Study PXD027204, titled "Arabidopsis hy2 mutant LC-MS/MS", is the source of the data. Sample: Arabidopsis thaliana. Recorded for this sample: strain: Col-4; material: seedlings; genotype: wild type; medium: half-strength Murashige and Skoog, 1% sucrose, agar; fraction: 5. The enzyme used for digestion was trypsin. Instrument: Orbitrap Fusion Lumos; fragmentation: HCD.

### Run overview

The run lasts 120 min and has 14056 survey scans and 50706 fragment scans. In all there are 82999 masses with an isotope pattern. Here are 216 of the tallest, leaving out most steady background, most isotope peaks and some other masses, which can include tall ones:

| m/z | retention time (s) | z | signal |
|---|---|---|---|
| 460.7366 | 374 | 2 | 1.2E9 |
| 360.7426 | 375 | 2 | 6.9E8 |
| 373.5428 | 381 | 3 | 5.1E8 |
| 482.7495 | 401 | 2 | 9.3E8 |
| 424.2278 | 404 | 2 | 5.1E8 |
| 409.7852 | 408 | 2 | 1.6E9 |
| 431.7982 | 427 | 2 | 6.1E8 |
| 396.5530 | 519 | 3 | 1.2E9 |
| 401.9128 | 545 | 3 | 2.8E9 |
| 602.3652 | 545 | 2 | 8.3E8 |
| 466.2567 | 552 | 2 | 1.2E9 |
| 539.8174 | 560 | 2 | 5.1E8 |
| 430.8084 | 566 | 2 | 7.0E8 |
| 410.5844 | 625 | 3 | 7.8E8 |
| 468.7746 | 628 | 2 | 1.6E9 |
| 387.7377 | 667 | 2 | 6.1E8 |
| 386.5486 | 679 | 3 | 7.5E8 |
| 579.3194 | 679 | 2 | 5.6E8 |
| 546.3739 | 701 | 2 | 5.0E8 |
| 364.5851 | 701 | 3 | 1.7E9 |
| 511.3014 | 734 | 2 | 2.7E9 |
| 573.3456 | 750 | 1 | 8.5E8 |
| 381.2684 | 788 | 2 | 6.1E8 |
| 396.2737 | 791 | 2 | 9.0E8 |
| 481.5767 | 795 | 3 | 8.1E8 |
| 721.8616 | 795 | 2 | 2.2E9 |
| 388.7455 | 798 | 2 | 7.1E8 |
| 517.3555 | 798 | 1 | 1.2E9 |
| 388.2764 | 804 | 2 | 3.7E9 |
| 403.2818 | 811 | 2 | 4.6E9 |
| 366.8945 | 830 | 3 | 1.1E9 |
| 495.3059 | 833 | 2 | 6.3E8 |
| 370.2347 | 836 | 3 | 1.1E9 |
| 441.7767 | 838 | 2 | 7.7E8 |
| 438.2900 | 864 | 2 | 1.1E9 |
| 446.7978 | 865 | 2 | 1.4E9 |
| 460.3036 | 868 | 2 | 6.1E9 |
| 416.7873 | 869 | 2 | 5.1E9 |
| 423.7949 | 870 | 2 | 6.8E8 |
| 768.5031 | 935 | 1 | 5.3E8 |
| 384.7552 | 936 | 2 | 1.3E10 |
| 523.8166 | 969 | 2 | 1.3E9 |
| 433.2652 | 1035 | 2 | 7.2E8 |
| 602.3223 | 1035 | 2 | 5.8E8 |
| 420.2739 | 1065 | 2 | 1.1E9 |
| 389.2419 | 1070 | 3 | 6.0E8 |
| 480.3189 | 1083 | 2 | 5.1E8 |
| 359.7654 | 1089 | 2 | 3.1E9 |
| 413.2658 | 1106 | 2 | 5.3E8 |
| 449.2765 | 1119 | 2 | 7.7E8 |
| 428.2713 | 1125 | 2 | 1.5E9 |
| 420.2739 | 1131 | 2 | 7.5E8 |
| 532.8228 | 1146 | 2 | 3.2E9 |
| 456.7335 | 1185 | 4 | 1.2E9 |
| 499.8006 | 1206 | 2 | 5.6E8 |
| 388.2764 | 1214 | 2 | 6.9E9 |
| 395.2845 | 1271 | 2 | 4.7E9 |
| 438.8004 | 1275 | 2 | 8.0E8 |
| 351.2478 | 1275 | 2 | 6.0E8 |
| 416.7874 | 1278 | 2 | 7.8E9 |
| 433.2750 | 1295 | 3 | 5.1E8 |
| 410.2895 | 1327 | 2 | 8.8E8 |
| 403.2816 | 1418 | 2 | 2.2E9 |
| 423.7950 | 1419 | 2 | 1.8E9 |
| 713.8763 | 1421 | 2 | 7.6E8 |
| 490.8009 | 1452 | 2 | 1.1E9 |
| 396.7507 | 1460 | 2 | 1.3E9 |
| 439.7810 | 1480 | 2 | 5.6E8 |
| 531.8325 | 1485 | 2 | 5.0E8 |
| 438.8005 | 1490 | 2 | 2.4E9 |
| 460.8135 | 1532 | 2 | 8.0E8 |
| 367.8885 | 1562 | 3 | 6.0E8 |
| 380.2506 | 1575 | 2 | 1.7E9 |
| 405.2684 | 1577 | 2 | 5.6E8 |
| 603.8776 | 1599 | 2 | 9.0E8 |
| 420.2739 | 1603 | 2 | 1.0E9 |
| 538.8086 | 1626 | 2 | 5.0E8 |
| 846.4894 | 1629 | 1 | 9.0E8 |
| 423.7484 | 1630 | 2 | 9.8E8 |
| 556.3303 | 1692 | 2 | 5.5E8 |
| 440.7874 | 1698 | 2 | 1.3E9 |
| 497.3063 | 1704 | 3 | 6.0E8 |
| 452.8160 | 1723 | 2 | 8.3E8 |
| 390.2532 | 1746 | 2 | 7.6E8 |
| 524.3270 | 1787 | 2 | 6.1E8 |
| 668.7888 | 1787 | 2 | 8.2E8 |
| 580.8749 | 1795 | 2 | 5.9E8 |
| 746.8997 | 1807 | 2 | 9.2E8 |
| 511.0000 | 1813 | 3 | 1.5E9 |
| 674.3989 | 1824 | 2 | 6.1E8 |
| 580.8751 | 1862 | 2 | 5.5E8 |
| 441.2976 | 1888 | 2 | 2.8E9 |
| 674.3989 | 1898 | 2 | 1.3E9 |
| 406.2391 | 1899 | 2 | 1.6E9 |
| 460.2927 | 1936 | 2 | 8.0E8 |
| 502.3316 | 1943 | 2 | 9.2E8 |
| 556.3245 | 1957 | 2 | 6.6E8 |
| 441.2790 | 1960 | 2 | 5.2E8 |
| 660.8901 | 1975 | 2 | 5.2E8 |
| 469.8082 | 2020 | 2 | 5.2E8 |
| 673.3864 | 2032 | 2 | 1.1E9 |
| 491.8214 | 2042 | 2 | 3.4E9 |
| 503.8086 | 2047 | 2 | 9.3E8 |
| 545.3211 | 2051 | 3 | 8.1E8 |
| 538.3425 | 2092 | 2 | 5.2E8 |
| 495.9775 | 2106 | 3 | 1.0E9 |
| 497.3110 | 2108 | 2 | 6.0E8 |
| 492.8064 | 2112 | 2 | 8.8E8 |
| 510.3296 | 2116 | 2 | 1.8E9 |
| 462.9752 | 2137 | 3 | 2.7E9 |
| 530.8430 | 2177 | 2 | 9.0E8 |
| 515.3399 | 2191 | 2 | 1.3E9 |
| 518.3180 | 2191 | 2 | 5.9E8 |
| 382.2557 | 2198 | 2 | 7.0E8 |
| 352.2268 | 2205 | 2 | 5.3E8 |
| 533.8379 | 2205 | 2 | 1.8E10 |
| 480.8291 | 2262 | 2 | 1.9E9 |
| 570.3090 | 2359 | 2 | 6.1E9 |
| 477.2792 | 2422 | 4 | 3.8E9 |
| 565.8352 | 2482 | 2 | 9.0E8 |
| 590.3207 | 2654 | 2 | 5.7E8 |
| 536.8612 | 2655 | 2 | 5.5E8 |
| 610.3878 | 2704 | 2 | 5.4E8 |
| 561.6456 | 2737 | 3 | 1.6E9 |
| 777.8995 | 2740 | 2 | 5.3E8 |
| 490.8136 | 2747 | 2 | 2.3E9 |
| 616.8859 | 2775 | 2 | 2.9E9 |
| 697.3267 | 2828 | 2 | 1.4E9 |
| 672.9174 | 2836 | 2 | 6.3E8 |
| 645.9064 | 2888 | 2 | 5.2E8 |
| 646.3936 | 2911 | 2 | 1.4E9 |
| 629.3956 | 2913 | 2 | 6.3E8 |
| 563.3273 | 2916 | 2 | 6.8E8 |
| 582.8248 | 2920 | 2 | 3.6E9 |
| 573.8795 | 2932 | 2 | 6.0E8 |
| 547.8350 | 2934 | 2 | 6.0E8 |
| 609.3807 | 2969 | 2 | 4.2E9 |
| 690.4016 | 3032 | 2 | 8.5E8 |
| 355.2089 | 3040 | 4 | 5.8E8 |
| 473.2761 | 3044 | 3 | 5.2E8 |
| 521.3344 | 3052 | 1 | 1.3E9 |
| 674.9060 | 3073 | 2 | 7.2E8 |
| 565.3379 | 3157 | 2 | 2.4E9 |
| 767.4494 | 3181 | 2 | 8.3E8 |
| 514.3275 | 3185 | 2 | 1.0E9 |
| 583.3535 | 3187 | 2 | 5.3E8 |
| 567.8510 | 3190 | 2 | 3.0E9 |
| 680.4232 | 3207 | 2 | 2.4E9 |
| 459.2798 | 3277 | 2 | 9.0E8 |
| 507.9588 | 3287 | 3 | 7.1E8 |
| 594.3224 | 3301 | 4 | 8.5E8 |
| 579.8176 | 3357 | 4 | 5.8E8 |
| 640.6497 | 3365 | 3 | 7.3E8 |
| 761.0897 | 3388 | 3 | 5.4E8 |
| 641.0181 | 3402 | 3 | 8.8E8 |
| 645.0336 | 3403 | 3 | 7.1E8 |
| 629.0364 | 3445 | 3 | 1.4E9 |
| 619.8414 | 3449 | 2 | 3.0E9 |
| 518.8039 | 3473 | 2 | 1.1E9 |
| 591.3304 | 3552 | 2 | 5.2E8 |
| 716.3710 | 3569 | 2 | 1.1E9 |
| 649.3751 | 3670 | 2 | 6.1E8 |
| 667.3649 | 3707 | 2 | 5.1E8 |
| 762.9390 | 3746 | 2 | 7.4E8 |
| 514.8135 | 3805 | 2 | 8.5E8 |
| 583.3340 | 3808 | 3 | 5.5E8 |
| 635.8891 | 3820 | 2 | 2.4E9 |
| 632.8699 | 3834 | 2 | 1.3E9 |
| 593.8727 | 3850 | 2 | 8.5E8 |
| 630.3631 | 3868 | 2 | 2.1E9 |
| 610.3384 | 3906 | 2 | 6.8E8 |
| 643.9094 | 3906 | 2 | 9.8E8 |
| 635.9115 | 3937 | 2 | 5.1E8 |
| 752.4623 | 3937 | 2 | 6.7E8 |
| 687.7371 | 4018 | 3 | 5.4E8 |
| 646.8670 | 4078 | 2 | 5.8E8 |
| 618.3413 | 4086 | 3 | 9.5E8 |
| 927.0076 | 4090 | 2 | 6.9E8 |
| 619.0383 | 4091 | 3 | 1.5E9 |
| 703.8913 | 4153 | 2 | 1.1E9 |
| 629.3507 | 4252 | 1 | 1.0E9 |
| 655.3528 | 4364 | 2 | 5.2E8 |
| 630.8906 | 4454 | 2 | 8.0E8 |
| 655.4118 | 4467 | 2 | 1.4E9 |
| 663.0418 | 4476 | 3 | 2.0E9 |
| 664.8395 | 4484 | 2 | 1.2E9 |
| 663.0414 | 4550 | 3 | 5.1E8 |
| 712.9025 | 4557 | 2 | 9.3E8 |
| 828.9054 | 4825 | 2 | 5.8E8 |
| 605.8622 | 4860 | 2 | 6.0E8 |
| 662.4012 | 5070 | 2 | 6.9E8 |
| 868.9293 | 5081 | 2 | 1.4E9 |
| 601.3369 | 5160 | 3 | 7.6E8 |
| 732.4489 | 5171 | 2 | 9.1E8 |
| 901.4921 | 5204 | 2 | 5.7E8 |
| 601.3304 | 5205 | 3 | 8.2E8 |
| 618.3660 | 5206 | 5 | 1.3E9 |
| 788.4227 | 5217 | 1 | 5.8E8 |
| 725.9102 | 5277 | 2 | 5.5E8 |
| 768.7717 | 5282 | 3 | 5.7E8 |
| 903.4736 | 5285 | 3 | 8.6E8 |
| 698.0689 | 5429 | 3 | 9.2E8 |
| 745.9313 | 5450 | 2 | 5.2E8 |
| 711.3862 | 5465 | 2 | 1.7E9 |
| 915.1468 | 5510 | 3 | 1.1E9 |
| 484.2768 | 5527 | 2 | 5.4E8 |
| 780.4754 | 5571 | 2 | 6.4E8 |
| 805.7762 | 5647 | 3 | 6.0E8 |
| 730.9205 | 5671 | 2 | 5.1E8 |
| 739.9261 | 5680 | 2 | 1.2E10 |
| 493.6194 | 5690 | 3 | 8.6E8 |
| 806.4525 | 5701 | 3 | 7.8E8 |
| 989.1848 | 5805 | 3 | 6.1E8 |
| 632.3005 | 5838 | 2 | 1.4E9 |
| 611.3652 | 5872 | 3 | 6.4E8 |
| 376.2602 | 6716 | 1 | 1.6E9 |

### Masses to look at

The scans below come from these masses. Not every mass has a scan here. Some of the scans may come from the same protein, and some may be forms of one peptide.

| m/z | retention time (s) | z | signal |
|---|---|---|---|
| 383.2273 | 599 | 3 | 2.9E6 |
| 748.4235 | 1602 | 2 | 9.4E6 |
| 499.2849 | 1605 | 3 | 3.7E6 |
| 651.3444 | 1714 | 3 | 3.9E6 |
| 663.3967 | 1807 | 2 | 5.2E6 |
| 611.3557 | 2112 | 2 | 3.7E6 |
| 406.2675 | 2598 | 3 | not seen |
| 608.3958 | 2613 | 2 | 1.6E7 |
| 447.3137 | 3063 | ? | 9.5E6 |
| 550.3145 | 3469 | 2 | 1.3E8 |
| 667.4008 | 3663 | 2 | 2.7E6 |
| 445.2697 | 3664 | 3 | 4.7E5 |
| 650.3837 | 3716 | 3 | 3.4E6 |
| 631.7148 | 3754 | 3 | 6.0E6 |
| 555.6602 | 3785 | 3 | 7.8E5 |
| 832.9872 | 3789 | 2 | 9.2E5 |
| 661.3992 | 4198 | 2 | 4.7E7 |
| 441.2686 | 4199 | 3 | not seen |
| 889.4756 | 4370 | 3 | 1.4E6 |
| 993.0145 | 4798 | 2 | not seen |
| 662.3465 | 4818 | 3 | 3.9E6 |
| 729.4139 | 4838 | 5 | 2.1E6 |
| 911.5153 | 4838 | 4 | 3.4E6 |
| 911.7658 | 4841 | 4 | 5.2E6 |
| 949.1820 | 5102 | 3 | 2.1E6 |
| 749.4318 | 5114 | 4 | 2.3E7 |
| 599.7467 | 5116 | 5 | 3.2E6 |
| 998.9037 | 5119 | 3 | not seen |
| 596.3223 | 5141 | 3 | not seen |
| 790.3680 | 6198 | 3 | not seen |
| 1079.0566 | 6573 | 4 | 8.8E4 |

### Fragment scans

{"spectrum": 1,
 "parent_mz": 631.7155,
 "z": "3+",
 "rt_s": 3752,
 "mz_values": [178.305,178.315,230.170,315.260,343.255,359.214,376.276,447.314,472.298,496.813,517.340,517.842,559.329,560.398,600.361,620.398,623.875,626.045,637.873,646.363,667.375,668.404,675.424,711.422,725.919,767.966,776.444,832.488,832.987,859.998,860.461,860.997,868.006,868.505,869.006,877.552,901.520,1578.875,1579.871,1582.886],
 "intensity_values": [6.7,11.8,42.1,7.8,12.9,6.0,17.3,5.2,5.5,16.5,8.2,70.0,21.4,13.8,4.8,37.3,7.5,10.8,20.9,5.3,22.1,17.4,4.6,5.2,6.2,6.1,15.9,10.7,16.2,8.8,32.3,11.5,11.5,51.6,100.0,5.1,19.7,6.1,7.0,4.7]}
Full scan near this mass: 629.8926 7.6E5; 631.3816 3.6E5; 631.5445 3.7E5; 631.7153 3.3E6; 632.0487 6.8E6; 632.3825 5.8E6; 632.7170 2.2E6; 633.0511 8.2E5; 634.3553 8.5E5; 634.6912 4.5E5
Interpreted peaks: cleaved tag 230.170; b1 359.214; y1 376.276; y2 447.314; b2 472.298; b4++ 496.813; y3 560.398; prec-NH3+++ 626.045; b7++ 667.375; y4 675.424; y8++ 711.422; y9++ 767.966; y6 901.520
Likeliest peptide: (tmt)-ELYK(tmt)PEDLAK(tmt) (high)
Protein: T10O22.24 (Q9LM23)
Likely also present: (tmt)-ITDSVDGK(tmt)PFK(tmt) [z=3] - b3 559.329; y3 620.398; b4 646.363; b6 860.461

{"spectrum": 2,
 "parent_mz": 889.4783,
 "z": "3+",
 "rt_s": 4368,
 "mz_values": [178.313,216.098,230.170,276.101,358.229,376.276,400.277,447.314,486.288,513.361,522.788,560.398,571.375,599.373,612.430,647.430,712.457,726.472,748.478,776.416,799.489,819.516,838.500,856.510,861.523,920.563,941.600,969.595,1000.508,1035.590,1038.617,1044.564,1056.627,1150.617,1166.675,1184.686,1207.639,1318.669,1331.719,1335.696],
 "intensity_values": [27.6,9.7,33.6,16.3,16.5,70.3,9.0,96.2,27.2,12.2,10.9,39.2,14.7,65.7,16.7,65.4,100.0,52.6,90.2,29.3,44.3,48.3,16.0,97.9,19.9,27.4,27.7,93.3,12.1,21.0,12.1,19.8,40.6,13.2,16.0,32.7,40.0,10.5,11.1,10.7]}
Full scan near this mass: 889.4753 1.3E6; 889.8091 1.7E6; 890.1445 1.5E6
Interpreted peaks: int. SQ 216.098; cleaved tag 230.170; int. QM(ox) 276.101; b1 358.229; y1 376.276; y2 447.314; b2 486.288; y3 560.398; a3 571.375; b3 599.373; y4 647.430; b4 712.457; y5 748.478; b5 799.489; y6 819.516; b6-H2O 838.500; b6 856.510; y7 920.563; a7 941.600; b7 969.595; y8 1035.590; b8-H2O 1038.617; b8 1056.627; y9 1150.617; b9-H2O 1166.675; b9 1184.686; y10 1207.639; y11-NH3 1318.669; b10 1331.719; y11 1335.696
Likeliest peptide: (tmt)-QQLISGISQM(ox)QGDDTATSLAK(tmt) (high)
Protein: T10O22.24 (Q9LM23)

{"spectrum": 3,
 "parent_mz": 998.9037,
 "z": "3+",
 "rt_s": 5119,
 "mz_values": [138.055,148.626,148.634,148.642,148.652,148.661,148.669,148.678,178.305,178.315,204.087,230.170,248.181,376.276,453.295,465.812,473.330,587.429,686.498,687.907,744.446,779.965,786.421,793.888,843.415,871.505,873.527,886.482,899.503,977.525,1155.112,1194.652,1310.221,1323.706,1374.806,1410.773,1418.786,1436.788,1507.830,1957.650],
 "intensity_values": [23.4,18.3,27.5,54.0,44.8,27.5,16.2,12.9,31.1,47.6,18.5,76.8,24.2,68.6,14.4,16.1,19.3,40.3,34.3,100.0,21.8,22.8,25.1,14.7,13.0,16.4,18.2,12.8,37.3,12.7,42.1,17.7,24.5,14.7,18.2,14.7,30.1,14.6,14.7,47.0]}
Interpreted peaks: cleaved tag 230.170; y1 376.276; y4++ 453.295; b4++ 465.812; b1 587.429; b2 686.498; b8++ 687.907; b9++ 744.446; b10++ 779.965; y16++ 1155.112; y6 1194.652; b17++ 1310.221; y7 1323.706; b8 1374.806; y8-H2O 1418.786; y8 1436.788; y9 1507.830
Likeliest peptide: (tmt)-K(tmt)VPFISEDIALEC(cam)EGK(tmt)DK(tmt) (high)
Protein: Photosystem I reaction center subunit N, chloroplastic (PSAN, P49107)

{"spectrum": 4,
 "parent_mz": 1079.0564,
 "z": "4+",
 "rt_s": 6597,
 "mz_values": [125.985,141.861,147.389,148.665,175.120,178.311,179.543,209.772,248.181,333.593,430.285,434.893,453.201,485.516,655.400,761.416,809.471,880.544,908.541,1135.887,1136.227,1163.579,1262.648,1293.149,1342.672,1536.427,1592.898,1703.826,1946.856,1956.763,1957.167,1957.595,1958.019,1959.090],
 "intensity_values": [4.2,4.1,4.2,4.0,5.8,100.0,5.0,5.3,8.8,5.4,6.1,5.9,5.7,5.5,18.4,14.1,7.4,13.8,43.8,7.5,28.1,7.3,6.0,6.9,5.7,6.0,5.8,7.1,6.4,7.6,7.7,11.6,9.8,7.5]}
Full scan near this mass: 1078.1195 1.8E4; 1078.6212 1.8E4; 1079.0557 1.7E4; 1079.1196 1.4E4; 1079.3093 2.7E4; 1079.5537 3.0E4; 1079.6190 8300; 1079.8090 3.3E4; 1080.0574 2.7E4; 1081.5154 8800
Interpreted peaks: no ion series assigned
Likeliest peptide: none found

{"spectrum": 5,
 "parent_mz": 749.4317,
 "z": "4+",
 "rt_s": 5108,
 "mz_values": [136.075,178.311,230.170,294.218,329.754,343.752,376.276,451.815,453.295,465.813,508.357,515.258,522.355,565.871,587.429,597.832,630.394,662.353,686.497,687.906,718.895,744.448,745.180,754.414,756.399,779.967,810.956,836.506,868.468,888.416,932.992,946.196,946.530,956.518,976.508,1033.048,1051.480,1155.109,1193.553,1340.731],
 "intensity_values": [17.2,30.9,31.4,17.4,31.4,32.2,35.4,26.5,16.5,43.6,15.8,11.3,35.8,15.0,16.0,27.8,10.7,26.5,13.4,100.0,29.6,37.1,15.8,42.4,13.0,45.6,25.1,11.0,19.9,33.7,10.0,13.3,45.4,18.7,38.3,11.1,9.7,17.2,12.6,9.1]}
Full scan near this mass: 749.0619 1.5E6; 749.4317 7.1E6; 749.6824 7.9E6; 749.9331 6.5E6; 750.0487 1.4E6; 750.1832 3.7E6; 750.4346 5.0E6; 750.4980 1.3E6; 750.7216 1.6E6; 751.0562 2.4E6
The same neutral mass as scan 3, in a different charge state and at about the same time. Recurring here: that scan's b2, b4++, b8++, b9++, b10++, y1, y4++ and y16++.
Interpreted peaks: cleaved tag 230.170; b1++ 294.218; b2++ 343.752; y1 376.276; y4++ 453.295; b4++ 465.813; b5++ 522.355; b6++ 565.871; b1 587.429; y6++ 597.832; b7++ 630.394; y7++ 662.353; b2 686.497; b8++ 687.906; y8++ 718.895; b9++ 744.448; prec-NH3++++ 745.180; y9++ 754.414; b10++ 779.967; y10++ 810.956; b11++ 836.506; y11++ 868.468; y12++ 932.992; y13++ 976.508; y14++ 1033.048; y16++ 1155.109
Likeliest peptide: (tmt)-K(tmt)VPFISEDIALEC(cam)EGK(tmt)DK(tmt) (high)
Protein: Photosystem I reaction center subunit N, chloroplastic (PSAN, P49107)
Likely also present: (tmt)-EEDGIDYAAVTVQLPGGER [z=3] - y5 515.258; y7 756.399; b6 888.416; y9 956.518; b7 1051.480; b9 1193.553

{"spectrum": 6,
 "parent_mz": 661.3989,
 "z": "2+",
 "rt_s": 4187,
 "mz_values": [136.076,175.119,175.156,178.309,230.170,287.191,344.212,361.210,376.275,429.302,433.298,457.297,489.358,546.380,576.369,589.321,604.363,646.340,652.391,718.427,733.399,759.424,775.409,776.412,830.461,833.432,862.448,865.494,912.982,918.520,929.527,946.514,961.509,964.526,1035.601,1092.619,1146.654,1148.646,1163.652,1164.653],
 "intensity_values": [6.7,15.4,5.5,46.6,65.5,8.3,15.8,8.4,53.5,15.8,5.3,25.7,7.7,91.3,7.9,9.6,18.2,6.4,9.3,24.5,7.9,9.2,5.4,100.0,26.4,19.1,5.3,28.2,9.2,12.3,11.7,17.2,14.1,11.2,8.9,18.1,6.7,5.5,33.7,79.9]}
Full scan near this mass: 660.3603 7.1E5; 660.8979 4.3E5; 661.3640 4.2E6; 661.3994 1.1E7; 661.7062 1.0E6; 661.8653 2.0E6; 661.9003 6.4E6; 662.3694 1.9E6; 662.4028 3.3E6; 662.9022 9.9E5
Interpreted peaks: cleaved tag 230.170; b1 287.191; b2 344.212; y1 376.275; a3 429.302; b3 457.297; y2 489.358; y3 546.380; a4 576.369; b4 604.363; prec-H2O++ 652.391; y5 718.427; b6 776.412; b7 833.432; y6 865.494; a8 918.520; b8 946.514; y8 1035.601
Likeliest peptide: (tmt)-GGLFGDGIK(tmt) (high)
Protein: Probable phospholipid hydroperoxide glutathione peroxidase 6, mitochondrial (GPX6, O48646)
Likely also present: (tmt)-MVEGLAVMSR [z=2] - y1 175.119; b3 589.321; b4 646.340; y7 733.399; b5 759.424; b6 830.461; y8 862.448; b7 929.527; y9 961.509

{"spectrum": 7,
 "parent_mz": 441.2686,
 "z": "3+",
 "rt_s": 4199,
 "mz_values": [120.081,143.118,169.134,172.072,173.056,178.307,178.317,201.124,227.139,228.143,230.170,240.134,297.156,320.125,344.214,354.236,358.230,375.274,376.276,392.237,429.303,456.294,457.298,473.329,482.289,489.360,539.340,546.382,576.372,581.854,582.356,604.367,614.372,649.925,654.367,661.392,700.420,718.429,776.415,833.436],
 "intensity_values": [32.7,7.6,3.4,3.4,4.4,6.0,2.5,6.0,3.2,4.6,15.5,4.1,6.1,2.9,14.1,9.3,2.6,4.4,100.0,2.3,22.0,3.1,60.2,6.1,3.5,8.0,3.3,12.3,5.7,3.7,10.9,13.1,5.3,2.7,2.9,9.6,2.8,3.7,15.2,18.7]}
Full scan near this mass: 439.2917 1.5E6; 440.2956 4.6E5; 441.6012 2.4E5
The same neutral mass as scan 6, in a different charge state and at about the same time. Shared peaks include scan 6's b3, b4, b6, b7, y1, y2, y3 and y5.
Interpreted peaks: F immonium 120.081; int. GD 173.056; cleaved tag 230.170; int. FGD 320.125; b2 344.214; y1 376.276; a3 429.303; b3 457.298; y2 489.360; y3 546.382; a4 576.372; b4 604.367; b5 661.392; y5-H2O 700.420; y5 718.429; b6 776.415; b7 833.436
Likeliest peptide: (tmt)-GGLFGDGIK(tmt) (high)
Protein: Probable phospholipid hydroperoxide glutathione peroxidase 6, mitochondrial (GPX6, O48646)

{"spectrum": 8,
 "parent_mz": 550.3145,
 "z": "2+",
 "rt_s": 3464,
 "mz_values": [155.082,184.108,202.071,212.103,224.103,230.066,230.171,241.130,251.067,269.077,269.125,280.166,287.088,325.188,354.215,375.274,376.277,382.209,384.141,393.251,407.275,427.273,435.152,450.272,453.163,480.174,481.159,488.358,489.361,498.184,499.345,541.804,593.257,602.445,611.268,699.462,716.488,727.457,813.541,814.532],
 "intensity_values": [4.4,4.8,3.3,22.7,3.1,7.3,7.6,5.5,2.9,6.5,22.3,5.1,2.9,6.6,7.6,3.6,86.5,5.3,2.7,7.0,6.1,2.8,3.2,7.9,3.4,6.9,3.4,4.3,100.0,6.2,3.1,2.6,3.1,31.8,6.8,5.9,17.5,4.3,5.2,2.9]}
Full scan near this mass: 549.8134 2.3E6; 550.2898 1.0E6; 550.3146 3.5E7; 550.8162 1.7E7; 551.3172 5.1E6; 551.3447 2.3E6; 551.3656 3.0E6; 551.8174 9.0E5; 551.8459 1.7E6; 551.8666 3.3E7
Interpreted peaks: no ion series assigned
Likeliest peptide: unassigned

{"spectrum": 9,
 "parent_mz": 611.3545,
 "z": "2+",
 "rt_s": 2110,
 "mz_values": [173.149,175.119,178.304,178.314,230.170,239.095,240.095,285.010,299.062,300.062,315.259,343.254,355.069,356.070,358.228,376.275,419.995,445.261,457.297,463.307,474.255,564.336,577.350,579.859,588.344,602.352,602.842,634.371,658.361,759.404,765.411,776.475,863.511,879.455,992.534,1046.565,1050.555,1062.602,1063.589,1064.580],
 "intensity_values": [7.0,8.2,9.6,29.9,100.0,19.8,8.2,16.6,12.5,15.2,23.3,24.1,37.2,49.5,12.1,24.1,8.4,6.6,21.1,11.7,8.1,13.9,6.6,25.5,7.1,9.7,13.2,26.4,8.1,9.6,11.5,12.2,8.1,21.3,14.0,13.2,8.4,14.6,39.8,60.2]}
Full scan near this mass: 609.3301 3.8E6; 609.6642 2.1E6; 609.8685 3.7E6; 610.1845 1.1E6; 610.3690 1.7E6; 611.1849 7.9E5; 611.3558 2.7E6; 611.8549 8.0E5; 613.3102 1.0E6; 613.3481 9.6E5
Interpreted peaks: cleaved tag 230.170; a1 315.259; b1 343.254; y1 376.275; b2 457.297; y2 463.307; y3 577.350; prec-H2O++ 602.352; prec-NH3++ 602.842; y4 634.371; b5 759.404; y5 765.411; y6 879.455
Likeliest peptide: (tmt)-LNMGNSK(tmt) (high)
Protein: T10O22.24 (Q9LM23)

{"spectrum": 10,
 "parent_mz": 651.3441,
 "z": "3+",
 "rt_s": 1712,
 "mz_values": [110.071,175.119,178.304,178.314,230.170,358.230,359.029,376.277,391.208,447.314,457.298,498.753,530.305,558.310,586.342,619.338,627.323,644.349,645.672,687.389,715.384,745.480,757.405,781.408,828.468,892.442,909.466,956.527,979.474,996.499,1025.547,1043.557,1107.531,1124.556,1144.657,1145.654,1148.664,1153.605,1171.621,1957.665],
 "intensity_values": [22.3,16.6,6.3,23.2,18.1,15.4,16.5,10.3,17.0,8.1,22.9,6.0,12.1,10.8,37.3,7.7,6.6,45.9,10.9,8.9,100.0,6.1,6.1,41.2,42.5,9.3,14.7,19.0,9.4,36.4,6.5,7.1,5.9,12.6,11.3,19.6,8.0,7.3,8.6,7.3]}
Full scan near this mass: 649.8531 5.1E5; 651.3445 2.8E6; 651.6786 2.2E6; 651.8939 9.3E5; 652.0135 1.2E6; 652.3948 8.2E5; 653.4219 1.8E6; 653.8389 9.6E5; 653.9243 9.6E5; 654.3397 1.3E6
Interpreted peaks: H immonium 110.071; y1 175.119; cleaved tag 230.170; b1 358.230; y6++ 391.208; b2 457.298; y8++ 498.753; y4 530.305; b3 586.342; y5-NH3 627.323; y5 644.349; prec-NH3+++ 645.672; a4 687.389; b4 715.384; y6 781.408; b5 828.468; y7-NH3 892.442; y7 909.466; b6 956.527; y8-NH3 979.474; y8 996.499; b7-H2O 1025.547; b7 1043.557; y9-NH3 1107.531; y9 1124.556; b8-H2O 1153.605; b8 1171.621
Likeliest peptide: (tmt)-QVEELQSQHNQNLR (high)
Protein: T10O22.24 (Q9LM23)

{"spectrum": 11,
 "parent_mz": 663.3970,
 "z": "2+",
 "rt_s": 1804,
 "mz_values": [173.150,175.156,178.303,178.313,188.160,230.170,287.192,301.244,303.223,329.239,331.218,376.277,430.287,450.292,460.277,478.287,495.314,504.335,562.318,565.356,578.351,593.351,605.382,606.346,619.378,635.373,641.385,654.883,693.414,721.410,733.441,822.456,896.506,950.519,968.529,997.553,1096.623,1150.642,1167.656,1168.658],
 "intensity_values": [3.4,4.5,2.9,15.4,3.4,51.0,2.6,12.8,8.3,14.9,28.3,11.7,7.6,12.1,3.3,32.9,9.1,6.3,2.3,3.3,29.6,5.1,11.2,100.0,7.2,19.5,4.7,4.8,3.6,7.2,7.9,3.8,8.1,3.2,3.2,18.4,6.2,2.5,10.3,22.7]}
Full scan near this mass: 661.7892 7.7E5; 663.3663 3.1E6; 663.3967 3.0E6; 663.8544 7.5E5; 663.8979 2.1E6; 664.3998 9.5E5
Interpreted peaks: cleaved tag 230.170; a1 301.244; b1 329.239; y1 376.277; b2 430.287; y2 504.335; a3 565.356; b3 593.351; y3 605.382; prec-NH3++ 654.883; a4 693.414; b4 721.410; y4 733.441; b5 822.456; y5 896.506; b6 950.519; y6 997.553
Likeliest peptide: (tmt)-VTYQTQK(tmt) (high)
Protein: Uncharacterized protein F15G16.80 (F15G16.80, Q9M369)

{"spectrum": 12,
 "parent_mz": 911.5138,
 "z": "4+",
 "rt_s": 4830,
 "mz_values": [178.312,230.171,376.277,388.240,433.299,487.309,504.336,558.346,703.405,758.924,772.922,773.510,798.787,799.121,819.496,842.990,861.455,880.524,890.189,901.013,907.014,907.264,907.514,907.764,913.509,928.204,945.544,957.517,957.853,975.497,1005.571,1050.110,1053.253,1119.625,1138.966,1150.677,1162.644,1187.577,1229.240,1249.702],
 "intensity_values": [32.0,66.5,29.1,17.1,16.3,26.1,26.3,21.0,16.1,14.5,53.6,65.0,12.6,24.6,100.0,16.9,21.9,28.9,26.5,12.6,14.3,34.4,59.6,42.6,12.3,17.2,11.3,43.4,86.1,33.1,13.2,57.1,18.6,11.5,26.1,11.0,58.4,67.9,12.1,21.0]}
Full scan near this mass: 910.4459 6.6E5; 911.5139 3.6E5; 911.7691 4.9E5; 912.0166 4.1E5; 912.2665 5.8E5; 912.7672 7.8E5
Interpreted peaks: cleaved tag 230.171; y1 376.277; b2 388.240; y2 433.299; b3 487.309; y3 504.336; b4 558.346; y11++ 703.405; y12-H2O++ 758.924; b11++ 772.922; y6 773.510; b19+++ 798.787; b19+++ 13C 799.121; y19+++ 819.496; b7 861.455; y21+++ 890.189; y15-NH3++ 901.013; prec-H2O++++ 907.014; prec-NH3++++ 907.264; prec-NH3++++ 13C 907.514; prec-NH3++++ 13C2 907.764; b14++ 913.509; y22+++ 928.204; b23+++ 957.517; b23+++ 13C 957.853; b8 975.497; b16++ 1005.571; y18++ 1050.110; b18++ 1119.625; b10 1187.577; y10 1249.702
Likeliest peptide: (tmt)-SAVASSENPDK(tmt)PIALAVERPTYDGVIAGK(tmt) (high)
Protein: Coiled-coil domain-containing protein 86 (At2g31410, Q9SIC8)

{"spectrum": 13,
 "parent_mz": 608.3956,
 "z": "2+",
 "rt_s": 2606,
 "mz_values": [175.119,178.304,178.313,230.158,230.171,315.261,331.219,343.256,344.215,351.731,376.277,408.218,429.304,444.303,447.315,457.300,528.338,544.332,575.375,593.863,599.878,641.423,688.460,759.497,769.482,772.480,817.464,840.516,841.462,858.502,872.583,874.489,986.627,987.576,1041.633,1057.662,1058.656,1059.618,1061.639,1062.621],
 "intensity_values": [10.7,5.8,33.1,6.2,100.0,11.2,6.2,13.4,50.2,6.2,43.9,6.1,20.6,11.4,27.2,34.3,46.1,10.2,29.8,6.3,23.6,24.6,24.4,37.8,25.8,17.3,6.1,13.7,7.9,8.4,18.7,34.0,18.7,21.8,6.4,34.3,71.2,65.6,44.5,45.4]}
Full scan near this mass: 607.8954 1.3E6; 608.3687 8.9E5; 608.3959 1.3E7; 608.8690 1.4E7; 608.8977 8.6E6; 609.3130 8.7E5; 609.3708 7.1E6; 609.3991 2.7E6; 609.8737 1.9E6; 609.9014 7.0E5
Interpreted peaks: cleaved tag 230.171; b1 344.215; y1 376.277; a2 429.304; y2 447.315; b2 457.300; b3 528.338; y3 575.375; b4 641.423; y4 688.460; y5 759.497; b5 769.482; b6 840.516; y6 872.583
Likeliest peptide: (tmt)-NIALQAK(tmt) (high)
Protein: Histidine biosynthesis bifunctional protein hisIE, chloroplastic (HISN2, O82768)

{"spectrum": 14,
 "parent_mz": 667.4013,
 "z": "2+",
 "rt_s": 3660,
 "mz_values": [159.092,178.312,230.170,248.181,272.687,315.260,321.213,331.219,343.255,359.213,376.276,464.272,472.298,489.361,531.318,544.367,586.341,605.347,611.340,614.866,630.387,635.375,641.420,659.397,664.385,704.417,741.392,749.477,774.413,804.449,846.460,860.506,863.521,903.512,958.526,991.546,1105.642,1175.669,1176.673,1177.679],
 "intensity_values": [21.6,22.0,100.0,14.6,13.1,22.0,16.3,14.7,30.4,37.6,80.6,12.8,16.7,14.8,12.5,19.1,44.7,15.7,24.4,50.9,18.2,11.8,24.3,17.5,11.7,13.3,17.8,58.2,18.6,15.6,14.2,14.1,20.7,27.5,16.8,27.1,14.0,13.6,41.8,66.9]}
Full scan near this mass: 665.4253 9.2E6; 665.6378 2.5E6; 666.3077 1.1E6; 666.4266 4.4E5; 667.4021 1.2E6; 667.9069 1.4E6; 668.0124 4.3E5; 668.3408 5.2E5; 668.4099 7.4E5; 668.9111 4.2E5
Interpreted peaks: cleaved tag 230.170; a1 315.260; b1 343.255; y1 376.276; b3 531.318; y3 605.347; b4 630.387; y4 704.417; y6 860.506; b7 958.526; y7 991.546
Likeliest peptide: (tmt)-IMGVVNDK(tmt) (high)
Protein: Ribosomal RNA processing protein 1 homolog (AXX17_At5g20560, A0A178U9N3)

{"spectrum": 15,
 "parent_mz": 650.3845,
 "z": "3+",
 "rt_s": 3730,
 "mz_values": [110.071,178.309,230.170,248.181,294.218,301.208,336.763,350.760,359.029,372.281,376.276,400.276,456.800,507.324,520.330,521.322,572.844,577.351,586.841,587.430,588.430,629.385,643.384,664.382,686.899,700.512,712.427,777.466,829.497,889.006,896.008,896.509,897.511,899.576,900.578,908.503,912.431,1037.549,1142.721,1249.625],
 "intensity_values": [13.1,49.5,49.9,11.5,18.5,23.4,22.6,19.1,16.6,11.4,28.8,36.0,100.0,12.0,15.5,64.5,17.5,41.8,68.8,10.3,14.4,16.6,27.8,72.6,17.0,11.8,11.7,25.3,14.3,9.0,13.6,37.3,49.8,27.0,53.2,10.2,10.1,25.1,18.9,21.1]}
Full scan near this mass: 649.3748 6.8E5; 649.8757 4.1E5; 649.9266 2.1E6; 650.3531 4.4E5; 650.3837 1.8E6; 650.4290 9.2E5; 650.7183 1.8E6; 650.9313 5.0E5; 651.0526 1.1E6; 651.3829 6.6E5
Interpreted peaks: cleaved tag 230.170; b1++ 294.218; b2++ 350.760; y1 376.276; b4++ 456.800; y3 520.330; b5++ 521.322; y4 577.351; b6++ 586.841; b1 587.430; b7++ 643.384; y5 664.382; b8++ 686.899; b2 700.512; y6 777.466; y7 908.503; y8 1037.549; y10 1249.625
Likeliest peptide: (tmt)-K(tmt)IPDEMLSGGSK(tmt) (high)
Protein: Coiled-coil domain-containing protein 86 (At2g31410, Q9SIC8)

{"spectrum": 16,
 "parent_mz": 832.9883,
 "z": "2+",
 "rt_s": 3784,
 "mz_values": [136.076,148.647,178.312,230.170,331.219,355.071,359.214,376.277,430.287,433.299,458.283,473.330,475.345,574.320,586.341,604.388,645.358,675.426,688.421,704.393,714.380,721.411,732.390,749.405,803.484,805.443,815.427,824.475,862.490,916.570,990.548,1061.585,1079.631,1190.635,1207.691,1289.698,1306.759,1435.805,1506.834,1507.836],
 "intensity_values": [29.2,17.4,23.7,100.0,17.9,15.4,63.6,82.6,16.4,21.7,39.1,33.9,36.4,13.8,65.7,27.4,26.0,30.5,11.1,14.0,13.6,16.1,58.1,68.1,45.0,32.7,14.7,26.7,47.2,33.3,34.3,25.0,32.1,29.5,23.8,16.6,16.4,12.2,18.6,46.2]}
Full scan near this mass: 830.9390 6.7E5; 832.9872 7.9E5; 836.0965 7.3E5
Interpreted peaks: Y immonium 136.076; cleaved tag 230.170; a1 331.219; b1 359.214; y1 376.277; a2 430.287; b2 458.283; y2 475.345; b3 586.341; y3 604.388; y4 675.426; a4 721.411; b4 749.405; y5 803.484; prec-NH3++ 824.475; b5 862.490; y6 916.570; b6 990.548; b7 1061.585; y7 1079.631; b8 1190.635; y8 1207.691; b9 1289.698; y9 1306.759
Likeliest peptide: (tmt)-EVQYIQAEVK(tmt) (high)
Protein: Uncharacterized protein F15G16.80 (F15G16.80, Q9M369)

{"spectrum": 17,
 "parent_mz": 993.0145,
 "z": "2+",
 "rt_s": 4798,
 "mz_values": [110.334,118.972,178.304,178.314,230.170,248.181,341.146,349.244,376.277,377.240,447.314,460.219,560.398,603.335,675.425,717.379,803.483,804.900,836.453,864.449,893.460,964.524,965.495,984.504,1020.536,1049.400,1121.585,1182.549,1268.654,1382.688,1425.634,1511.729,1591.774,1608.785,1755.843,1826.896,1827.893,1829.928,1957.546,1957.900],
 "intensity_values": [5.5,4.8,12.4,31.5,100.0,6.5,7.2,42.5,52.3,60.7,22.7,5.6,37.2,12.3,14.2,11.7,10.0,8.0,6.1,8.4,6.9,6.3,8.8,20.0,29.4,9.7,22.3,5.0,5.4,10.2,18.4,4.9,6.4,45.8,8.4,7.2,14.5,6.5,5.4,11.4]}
Interpreted peaks: cleaved tag 230.170; int. PEN 341.146; a1 349.244; y1 376.277; b1 377.240; y2 447.314; y3 560.398; b3 603.335; y4 675.425; b4 717.379; y5 803.483; y12++ 804.900; a5 836.453; b5 864.449; b6 965.495; prec-NH3++ 984.504; y7 1020.536; y8 1121.585; b8 1182.549; y9 1268.654; y10 1382.688; b10 1425.634; y11 1511.729; y12-NH3 1591.774; y12 1608.785
Likeliest peptide: (tmt)-FPENFTGC(cam)QDLAK(tmt) (high)
Protein: Photosystem I reaction center subunit N, chloroplastic (PSAN, P49107)

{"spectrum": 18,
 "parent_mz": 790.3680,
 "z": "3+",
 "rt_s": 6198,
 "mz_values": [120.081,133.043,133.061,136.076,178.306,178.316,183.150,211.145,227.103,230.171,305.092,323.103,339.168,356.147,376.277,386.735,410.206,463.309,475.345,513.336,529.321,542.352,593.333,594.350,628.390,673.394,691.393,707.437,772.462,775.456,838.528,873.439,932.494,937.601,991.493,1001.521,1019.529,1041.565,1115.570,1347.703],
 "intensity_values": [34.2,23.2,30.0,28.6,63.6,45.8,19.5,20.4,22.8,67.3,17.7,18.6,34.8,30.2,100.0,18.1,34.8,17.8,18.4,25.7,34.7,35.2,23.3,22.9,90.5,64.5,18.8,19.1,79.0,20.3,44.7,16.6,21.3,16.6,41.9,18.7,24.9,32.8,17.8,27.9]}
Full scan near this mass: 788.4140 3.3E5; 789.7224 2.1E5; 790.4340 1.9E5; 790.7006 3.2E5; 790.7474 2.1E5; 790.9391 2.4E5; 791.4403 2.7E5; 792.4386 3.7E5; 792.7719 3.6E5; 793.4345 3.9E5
Interpreted peaks: C(cam) immonium 133.043; cleaved tag 230.171; y3-H2O 305.092; y3 323.103; int. PEE 356.147; b3 542.352; b4 673.394; b5 772.462; b6 932.494; b7-H2O 1001.521; b7 1019.529; b10 1347.703
Likeliest peptide: (tmt)-LAQMVC(cam)SLTNPEEC(cam)LAC(cam)GS (fairly high)
Protein: Ribonucleoside-diphosphate reductase large subunit (RNR1, Q9SJ20)

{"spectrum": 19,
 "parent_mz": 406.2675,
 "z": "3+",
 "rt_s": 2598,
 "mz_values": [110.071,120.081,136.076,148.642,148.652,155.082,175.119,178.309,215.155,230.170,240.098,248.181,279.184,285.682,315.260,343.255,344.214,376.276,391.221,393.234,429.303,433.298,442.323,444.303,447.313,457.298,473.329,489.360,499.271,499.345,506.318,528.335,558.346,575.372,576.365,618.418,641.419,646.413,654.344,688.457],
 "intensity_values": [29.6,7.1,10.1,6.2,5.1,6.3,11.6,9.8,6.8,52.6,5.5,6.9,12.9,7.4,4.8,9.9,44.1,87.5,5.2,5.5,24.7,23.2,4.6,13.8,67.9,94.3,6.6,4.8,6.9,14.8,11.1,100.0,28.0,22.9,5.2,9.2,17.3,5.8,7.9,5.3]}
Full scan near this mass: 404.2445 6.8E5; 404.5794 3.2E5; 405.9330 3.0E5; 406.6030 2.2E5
Interpreted peaks: cleaved tag 230.170; b1 344.214; y1 376.276; a2 429.303; y2 447.313; b2 457.298; b3 528.335; y3-NH3 558.346; y3 575.372; b4 641.419; y4 688.457
Likeliest peptide: (tmt)-NIALQAK(tmt) via the M+1 peak (high)
Protein: Histidine biosynthesis bifunctional protein hisIE, chloroplastic (HISN2, O82768)

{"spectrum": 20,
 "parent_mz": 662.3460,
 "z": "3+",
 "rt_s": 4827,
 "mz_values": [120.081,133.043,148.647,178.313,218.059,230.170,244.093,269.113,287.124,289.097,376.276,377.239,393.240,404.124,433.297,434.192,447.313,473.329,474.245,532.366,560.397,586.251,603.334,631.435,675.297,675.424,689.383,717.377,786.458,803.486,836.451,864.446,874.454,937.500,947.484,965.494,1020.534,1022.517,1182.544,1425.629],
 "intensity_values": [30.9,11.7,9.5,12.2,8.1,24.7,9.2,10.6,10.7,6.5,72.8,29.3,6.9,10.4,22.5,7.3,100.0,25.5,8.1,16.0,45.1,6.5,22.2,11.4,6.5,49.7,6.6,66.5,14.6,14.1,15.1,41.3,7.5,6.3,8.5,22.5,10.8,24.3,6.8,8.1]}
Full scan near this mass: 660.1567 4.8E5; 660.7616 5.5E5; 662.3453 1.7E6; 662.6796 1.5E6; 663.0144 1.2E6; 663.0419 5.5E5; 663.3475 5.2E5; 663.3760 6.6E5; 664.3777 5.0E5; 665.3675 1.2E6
Same neutral mass as scan 17, in a different charge state and at about the same time. Recurring here: that scan's b8, b10, y1, y2, y3, y4, y5 and y7.
Interpreted peaks: F immonium 120.081; C(cam) immonium 133.043; int. GC(cam) 218.059; cleaved tag 230.170; int. EN 244.093; int. C(cam)Q 289.097; y1 376.276; b1 377.239; y5-H2O++ 393.240; int. C(cam)QD 404.124; y2 447.313; y3 560.397; b3 603.334; y4 675.424; a4 689.383; b4 717.377; y5-NH3 786.458; y5 803.486; a5 836.451; b5 864.446; a6 937.500; b6-H2O 947.484; b6 965.494; y7 1020.534; b7 1022.517; b8 1182.544; b10 1425.629
Likeliest peptide: (tmt)-FPENFTGC(cam)QDLAK(tmt) (high)
Protein: Photosystem I reaction center subunit N, chloroplastic (PSAN, P49107)

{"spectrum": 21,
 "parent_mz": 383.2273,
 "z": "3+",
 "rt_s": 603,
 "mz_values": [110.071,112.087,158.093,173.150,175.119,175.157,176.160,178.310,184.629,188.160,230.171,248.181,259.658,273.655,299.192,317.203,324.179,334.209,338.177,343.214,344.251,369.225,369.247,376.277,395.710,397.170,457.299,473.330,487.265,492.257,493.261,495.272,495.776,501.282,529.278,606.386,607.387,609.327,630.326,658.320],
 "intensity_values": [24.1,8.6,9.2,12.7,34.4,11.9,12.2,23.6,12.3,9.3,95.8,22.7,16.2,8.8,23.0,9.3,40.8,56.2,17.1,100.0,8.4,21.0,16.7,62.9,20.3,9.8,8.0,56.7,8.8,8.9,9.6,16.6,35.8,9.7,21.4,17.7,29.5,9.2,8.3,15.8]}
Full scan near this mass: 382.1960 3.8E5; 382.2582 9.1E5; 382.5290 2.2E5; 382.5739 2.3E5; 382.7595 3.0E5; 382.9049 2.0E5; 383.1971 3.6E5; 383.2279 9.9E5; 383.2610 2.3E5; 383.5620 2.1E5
Interpreted peaks: no ion series assigned
Likeliest peptide: no reliable match

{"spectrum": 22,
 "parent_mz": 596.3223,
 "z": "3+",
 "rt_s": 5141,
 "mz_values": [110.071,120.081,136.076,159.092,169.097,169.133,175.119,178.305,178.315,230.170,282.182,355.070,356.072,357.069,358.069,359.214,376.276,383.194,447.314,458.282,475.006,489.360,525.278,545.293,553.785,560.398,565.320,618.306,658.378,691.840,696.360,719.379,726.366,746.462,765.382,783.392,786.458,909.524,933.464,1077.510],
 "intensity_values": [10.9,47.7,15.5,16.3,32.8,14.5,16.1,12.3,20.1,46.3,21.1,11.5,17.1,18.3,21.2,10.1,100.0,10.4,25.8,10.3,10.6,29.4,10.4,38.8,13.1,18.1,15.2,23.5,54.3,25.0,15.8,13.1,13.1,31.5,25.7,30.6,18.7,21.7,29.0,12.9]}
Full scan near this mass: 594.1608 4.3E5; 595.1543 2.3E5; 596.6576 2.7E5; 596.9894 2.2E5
Interpreted peaks: W immonium 159.092; y1 175.119; cleaved tag 230.170; b1 359.214; b2 545.293; b3 658.378; y8 933.464
Likeliest peptide: (tmt)-EWIPVSSNEIIDR (fairly high)
Protein: Uncharacterized protein F15G16.80 (F15G16.80, Q9M369)

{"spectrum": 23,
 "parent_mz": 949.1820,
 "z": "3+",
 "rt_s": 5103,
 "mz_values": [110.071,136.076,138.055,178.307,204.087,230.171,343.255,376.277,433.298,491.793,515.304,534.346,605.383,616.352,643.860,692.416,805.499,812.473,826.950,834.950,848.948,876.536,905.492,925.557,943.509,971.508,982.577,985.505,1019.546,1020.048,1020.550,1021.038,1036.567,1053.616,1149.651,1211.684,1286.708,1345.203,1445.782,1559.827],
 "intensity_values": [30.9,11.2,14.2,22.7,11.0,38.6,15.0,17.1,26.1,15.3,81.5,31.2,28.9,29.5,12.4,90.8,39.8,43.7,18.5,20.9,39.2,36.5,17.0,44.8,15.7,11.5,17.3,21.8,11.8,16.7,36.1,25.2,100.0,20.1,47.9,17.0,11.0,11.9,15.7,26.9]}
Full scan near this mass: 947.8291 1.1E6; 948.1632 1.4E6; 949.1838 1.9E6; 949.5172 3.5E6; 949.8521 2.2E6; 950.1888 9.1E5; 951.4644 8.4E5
Interpreted peaks: H immonium 110.071; Y immonium 136.076; cleaved tag 230.171; b1 343.255; y1 376.277; y2 433.298; b3 515.304; y3 534.346; y4 605.383; b4 616.352; y10++ 643.860; y5 692.416; y6 805.499; b6 812.473; b15++ 848.948; y7 876.536; b16++ 905.492; b7 925.557; prec-NH3+++ 943.509; b8 982.577; b17++ 985.505; y8-NH3 1019.546; y8 1036.567; b9 1053.616; y9 1149.651; b11 1211.684; y10 1286.708; b13 1445.782; b14 1559.827
Likeliest peptide: (tmt)-IGDTPVIGAGTYANHLC(cam)AISATGK(tmt) (high)
Protein: Isoaspartyl peptidase/L-asparaginase 1 (At5g08100, P50287)

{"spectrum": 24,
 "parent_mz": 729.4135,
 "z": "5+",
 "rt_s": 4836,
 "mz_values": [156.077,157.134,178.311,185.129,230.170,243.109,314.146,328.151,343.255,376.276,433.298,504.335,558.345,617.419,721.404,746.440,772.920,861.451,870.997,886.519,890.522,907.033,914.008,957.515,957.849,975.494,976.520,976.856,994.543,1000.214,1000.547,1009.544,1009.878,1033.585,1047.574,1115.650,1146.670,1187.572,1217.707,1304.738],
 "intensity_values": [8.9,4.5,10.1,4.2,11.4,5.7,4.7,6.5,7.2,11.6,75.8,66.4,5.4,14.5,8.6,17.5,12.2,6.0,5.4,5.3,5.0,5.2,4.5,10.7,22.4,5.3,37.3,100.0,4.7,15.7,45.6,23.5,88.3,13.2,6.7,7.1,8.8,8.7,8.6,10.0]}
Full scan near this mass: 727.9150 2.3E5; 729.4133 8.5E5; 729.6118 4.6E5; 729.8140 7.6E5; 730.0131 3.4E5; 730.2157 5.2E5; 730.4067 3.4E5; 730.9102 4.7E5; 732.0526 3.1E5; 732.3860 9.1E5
Same neutral mass as scan 12, in a different charge state and at about the same time. Recurring here: scan 12's b7, b8, b10, b11++, b23+++, y1, y2 and y3.
Interpreted peaks: int. IA-CO 157.134; int. IA 185.129; cleaved tag 230.170; y1 376.276; y2 433.298; y3 504.335; b4 558.345; y4 617.419; b11++ 772.920; b7 861.451; b23+++ 957.515; b23+++ 13C 957.849; b8 975.494; b24+++ 976.520; b24+++ 13C 976.856; b25+++ 1009.544; y8-H2O 1033.585; b10 1187.572
Likeliest peptide: (tmt)-SAVASSENPDK(tmt)PIALAVERPTYDGVIAGK(tmt) (fairly high)
Protein: Coiled-coil domain-containing protein 86 (At2g31410, Q9SIC8)

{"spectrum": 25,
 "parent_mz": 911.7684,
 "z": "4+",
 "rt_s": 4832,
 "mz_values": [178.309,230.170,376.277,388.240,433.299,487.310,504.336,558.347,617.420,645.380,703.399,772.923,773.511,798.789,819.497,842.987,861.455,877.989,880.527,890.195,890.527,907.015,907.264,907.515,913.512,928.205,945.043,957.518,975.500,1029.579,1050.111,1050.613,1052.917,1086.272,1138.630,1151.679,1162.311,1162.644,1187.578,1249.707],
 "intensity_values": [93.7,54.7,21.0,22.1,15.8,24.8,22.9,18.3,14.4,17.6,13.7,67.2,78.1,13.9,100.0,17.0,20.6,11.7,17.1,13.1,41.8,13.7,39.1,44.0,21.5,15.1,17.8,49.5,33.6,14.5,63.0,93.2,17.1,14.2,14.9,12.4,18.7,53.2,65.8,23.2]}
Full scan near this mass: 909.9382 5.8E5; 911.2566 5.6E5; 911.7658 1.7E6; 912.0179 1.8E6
Interpreted peaks: cleaved tag 230.170; y1 376.277; b2 388.240; y2 433.299; b3 487.310; y3 504.336; b4 558.347; y4 617.420; b5 645.380; b11++ 772.923; y6 773.511; b19+++ 798.789; y19+++ 819.497; b7 861.455; b13++ 877.989; y21+++ 890.195; y21+++ 13C 890.527; prec-H2O++++ 907.015; prec-NH3++++ 907.264; prec-NH3++++ 13C 907.515; b14++ 913.512; y22+++ 928.205; y16++ 945.043; b23+++ 957.518; b8 975.500; y18++ 1050.111; y18++ 13C 1050.613; y26+++ 1052.917; b10 1187.578; y10 1249.707
Likeliest peptide: (tmt)-SAVASSENPDK(tmt)PIALAVERPTYDGVIAGK(tmt) via the M+1 peak (high)
Protein: Coiled-coil domain-containing protein 86 (At2g31410, Q9SIC8)

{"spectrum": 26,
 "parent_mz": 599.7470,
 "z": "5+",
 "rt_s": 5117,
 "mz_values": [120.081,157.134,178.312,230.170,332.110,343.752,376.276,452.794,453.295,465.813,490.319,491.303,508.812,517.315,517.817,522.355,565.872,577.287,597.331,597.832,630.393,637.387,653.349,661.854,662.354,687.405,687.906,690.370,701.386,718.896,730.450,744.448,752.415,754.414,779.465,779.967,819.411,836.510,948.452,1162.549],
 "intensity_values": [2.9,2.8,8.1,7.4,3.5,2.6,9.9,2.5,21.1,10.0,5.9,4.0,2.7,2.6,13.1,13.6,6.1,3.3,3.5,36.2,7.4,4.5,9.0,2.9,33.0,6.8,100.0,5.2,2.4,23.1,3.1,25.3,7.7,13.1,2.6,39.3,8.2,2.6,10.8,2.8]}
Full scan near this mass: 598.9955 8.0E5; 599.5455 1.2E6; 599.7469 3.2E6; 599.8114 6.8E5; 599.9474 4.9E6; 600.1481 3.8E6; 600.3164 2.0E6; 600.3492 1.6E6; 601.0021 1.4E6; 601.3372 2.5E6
Same neutral mass as scan 5, at another charge and at about the same time. Shared peaks include scan 5's b10++, b11++, y1, y4++, y6++, y7++, y8++ and y9++.
Interpreted peaks: F immonium 120.081; cleaved tag 230.170; int. SED 332.110; b2++ 343.752; y1 376.276; y4++ 453.295; b4++ 465.813; y2 491.303; y5-H2O++ 508.812; y5++ 517.817; b5++ 522.355; b6++ 565.872; y6++ 597.832; b7++ 630.393; y7-H2O++ 653.349; y7++ 662.354; b8++ 687.906; y8++ 718.896; b9++ 744.448; y9++ 754.414; b10++ 779.967; b11++ 836.510
Likeliest peptide: (tmt)-K(tmt)VPFISEDIALEC(cam)EGK(tmt)DK(tmt) (high)
Protein: Photosystem I reaction center subunit N, chloroplastic (PSAN, P49107)

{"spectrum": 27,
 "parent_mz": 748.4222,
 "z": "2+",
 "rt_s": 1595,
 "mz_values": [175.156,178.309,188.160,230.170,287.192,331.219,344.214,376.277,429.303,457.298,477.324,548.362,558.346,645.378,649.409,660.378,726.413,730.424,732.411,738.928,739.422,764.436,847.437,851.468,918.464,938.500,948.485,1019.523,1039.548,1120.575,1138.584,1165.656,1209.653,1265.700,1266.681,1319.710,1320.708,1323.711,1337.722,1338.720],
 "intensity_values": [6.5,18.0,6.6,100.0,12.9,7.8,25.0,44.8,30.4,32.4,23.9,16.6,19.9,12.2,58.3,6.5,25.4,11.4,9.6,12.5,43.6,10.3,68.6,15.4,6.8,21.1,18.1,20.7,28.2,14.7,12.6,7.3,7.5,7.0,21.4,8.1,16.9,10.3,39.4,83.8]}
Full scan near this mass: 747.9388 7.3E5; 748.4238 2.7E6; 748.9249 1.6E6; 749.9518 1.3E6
Interpreted peaks: cleaved tag 230.170; b1 287.192; b2 344.214; y1 376.277; a3 429.303; b3 457.298; y2 477.324; y3 548.362; b4 558.346; b5 645.378; y4 649.409; b6 732.411; prec-H2O++ 739.422; y5 764.436; b7 847.437; y6 851.468; y7 938.500; b8 948.485; b9 1019.523; y8 1039.548; b10 1120.575; y10 1209.653
Likeliest peptide: (tmt)-GGITSSDTATK(tmt) (high)
Protein: T10O22.24 (Q9LM23)

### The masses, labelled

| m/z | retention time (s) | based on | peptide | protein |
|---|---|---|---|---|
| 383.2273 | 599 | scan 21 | not assigned | - |
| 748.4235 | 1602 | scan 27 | (tmt)-GGITSSDTATK(tmt) | T10O22.24 (Q9LM23) |
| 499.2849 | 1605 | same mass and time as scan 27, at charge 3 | (tmt)-GGITSSDTATK(tmt) | T10O22.24 (Q9LM23) |
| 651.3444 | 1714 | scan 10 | (tmt)-QVEELQSQHNQNLR | T10O22.24 (Q9LM23) |
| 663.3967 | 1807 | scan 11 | (tmt)-VTYQTQK(tmt) | F15G16.80 |
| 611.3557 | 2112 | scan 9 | (tmt)-LNMGNSK(tmt) | T10O22.24 (Q9LM23) |
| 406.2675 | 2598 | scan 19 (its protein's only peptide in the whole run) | (tmt)-NIALQAK(tmt) via the M+1 peak | HISN2 (rests on one peptide) |
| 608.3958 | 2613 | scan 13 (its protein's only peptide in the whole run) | (tmt)-NIALQAK(tmt) | HISN2 (rests on one peptide) |
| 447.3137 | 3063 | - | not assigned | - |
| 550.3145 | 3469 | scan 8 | not assigned | - |
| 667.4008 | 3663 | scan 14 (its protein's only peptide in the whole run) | (tmt)-IMGVVNDK(tmt) | Ribosomal RNA processing protein 1 homolog (A0A178U9N3) (rests on one peptide) |
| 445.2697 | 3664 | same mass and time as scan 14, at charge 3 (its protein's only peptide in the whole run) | (tmt)-IMGVVNDK(tmt) | Ribosomal RNA processing protein 1 homolog (A0A178U9N3) (rests on one peptide) |
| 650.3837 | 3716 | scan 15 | (tmt)-K(tmt)IPDEMLSGGSK(tmt) | Coiled-coil domain-containing protein 86 (Q9SIC8) |
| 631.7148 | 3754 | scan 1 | (tmt)-ELYK(tmt)PEDLAK(tmt) | T10O22.24 (Q9LM23) |
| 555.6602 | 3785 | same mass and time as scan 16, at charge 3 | (tmt)-EVQYIQAEVK(tmt) | F15G16.80 |
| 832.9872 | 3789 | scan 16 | (tmt)-EVQYIQAEVK(tmt) | F15G16.80 |
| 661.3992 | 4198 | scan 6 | (tmt)-GGLFGDGIK(tmt) | GPX6 |
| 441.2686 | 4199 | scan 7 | (tmt)-GGLFGDGIK(tmt) | GPX6 |
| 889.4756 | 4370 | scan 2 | (tmt)-QQLISGISQM(ox)QGDDTATSLAK(tmt) | T10O22.24 (Q9LM23) |
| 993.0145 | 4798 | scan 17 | (tmt)-FPENFTGC(cam)QDLAK(tmt) | PSAN |
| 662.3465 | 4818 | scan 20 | (tmt)-FPENFTGC(cam)QDLAK(tmt) | PSAN |
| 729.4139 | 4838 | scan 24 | (tmt)-SAVASSENPDK(tmt)PIALAVERPTYDGVIAGK(tmt) | Coiled-coil domain-containing protein 86 (Q9SIC8) |
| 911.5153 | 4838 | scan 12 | (tmt)-SAVASSENPDK(tmt)PIALAVERPTYDGVIAGK(tmt) | Coiled-coil domain-containing protein 86 (Q9SIC8) |
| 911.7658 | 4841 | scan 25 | (tmt)-SAVASSENPDK(tmt)PIALAVERPTYDGVIAGK(tmt) via the M+1 peak | Coiled-coil domain-containing protein 86 (Q9SIC8) |
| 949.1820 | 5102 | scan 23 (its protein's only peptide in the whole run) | (tmt)-IGDTPVIGAGTYANHLC(cam)AISATGK(tmt) | At5g08100 (rests on one peptide) |
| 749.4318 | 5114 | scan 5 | (tmt)-K(tmt)VPFISEDIALEC(cam)EGK(tmt)DK(tmt) | PSAN |
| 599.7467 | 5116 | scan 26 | (tmt)-K(tmt)VPFISEDIALEC(cam)EGK(tmt)DK(tmt) | PSAN |
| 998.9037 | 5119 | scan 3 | (tmt)-K(tmt)VPFISEDIALEC(cam)EGK(tmt)DK(tmt) | PSAN |
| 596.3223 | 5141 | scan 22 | (tmt)-EWIPVSSNEIIDR | F15G16.80 |
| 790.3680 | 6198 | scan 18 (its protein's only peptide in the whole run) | (tmt)-LAQMVC(cam)SLTNPEEC(cam)LAC(cam)GS | RNR1 (rests on one peptide) |
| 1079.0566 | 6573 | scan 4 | not assigned | - |

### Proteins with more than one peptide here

- Scans 1, 2, 9, 10 and 27: 5 peptides of T10O22.24 (Q9LM23). These scans cover residues 290-310, 327-336, 680-686, 1012-1025 and 1140-1150 of its 1486 residues.
- Scans 3, 5, 17, 20 and 26: 2 peptides of Photosystem I reaction center subunit N, chloroplastic (PSAN, P49107). These scans cover residues 128-140 and 143-160 of its 171 residues.
- Scans 11, 16 and 22: 3 peptides of Uncharacterized protein F15G16.80 (F15G16.80, Q9M369). These scans cover residues 138-147, 445-451 and 856-868 of its 1388 residues.
- Scans 12, 15, 24 and 25: 2 peptides of Coiled-coil domain-containing protein 86 (At2g31410, Q9SIC8). These scans cover residues 52-80 and 183-194 of its 199 residues.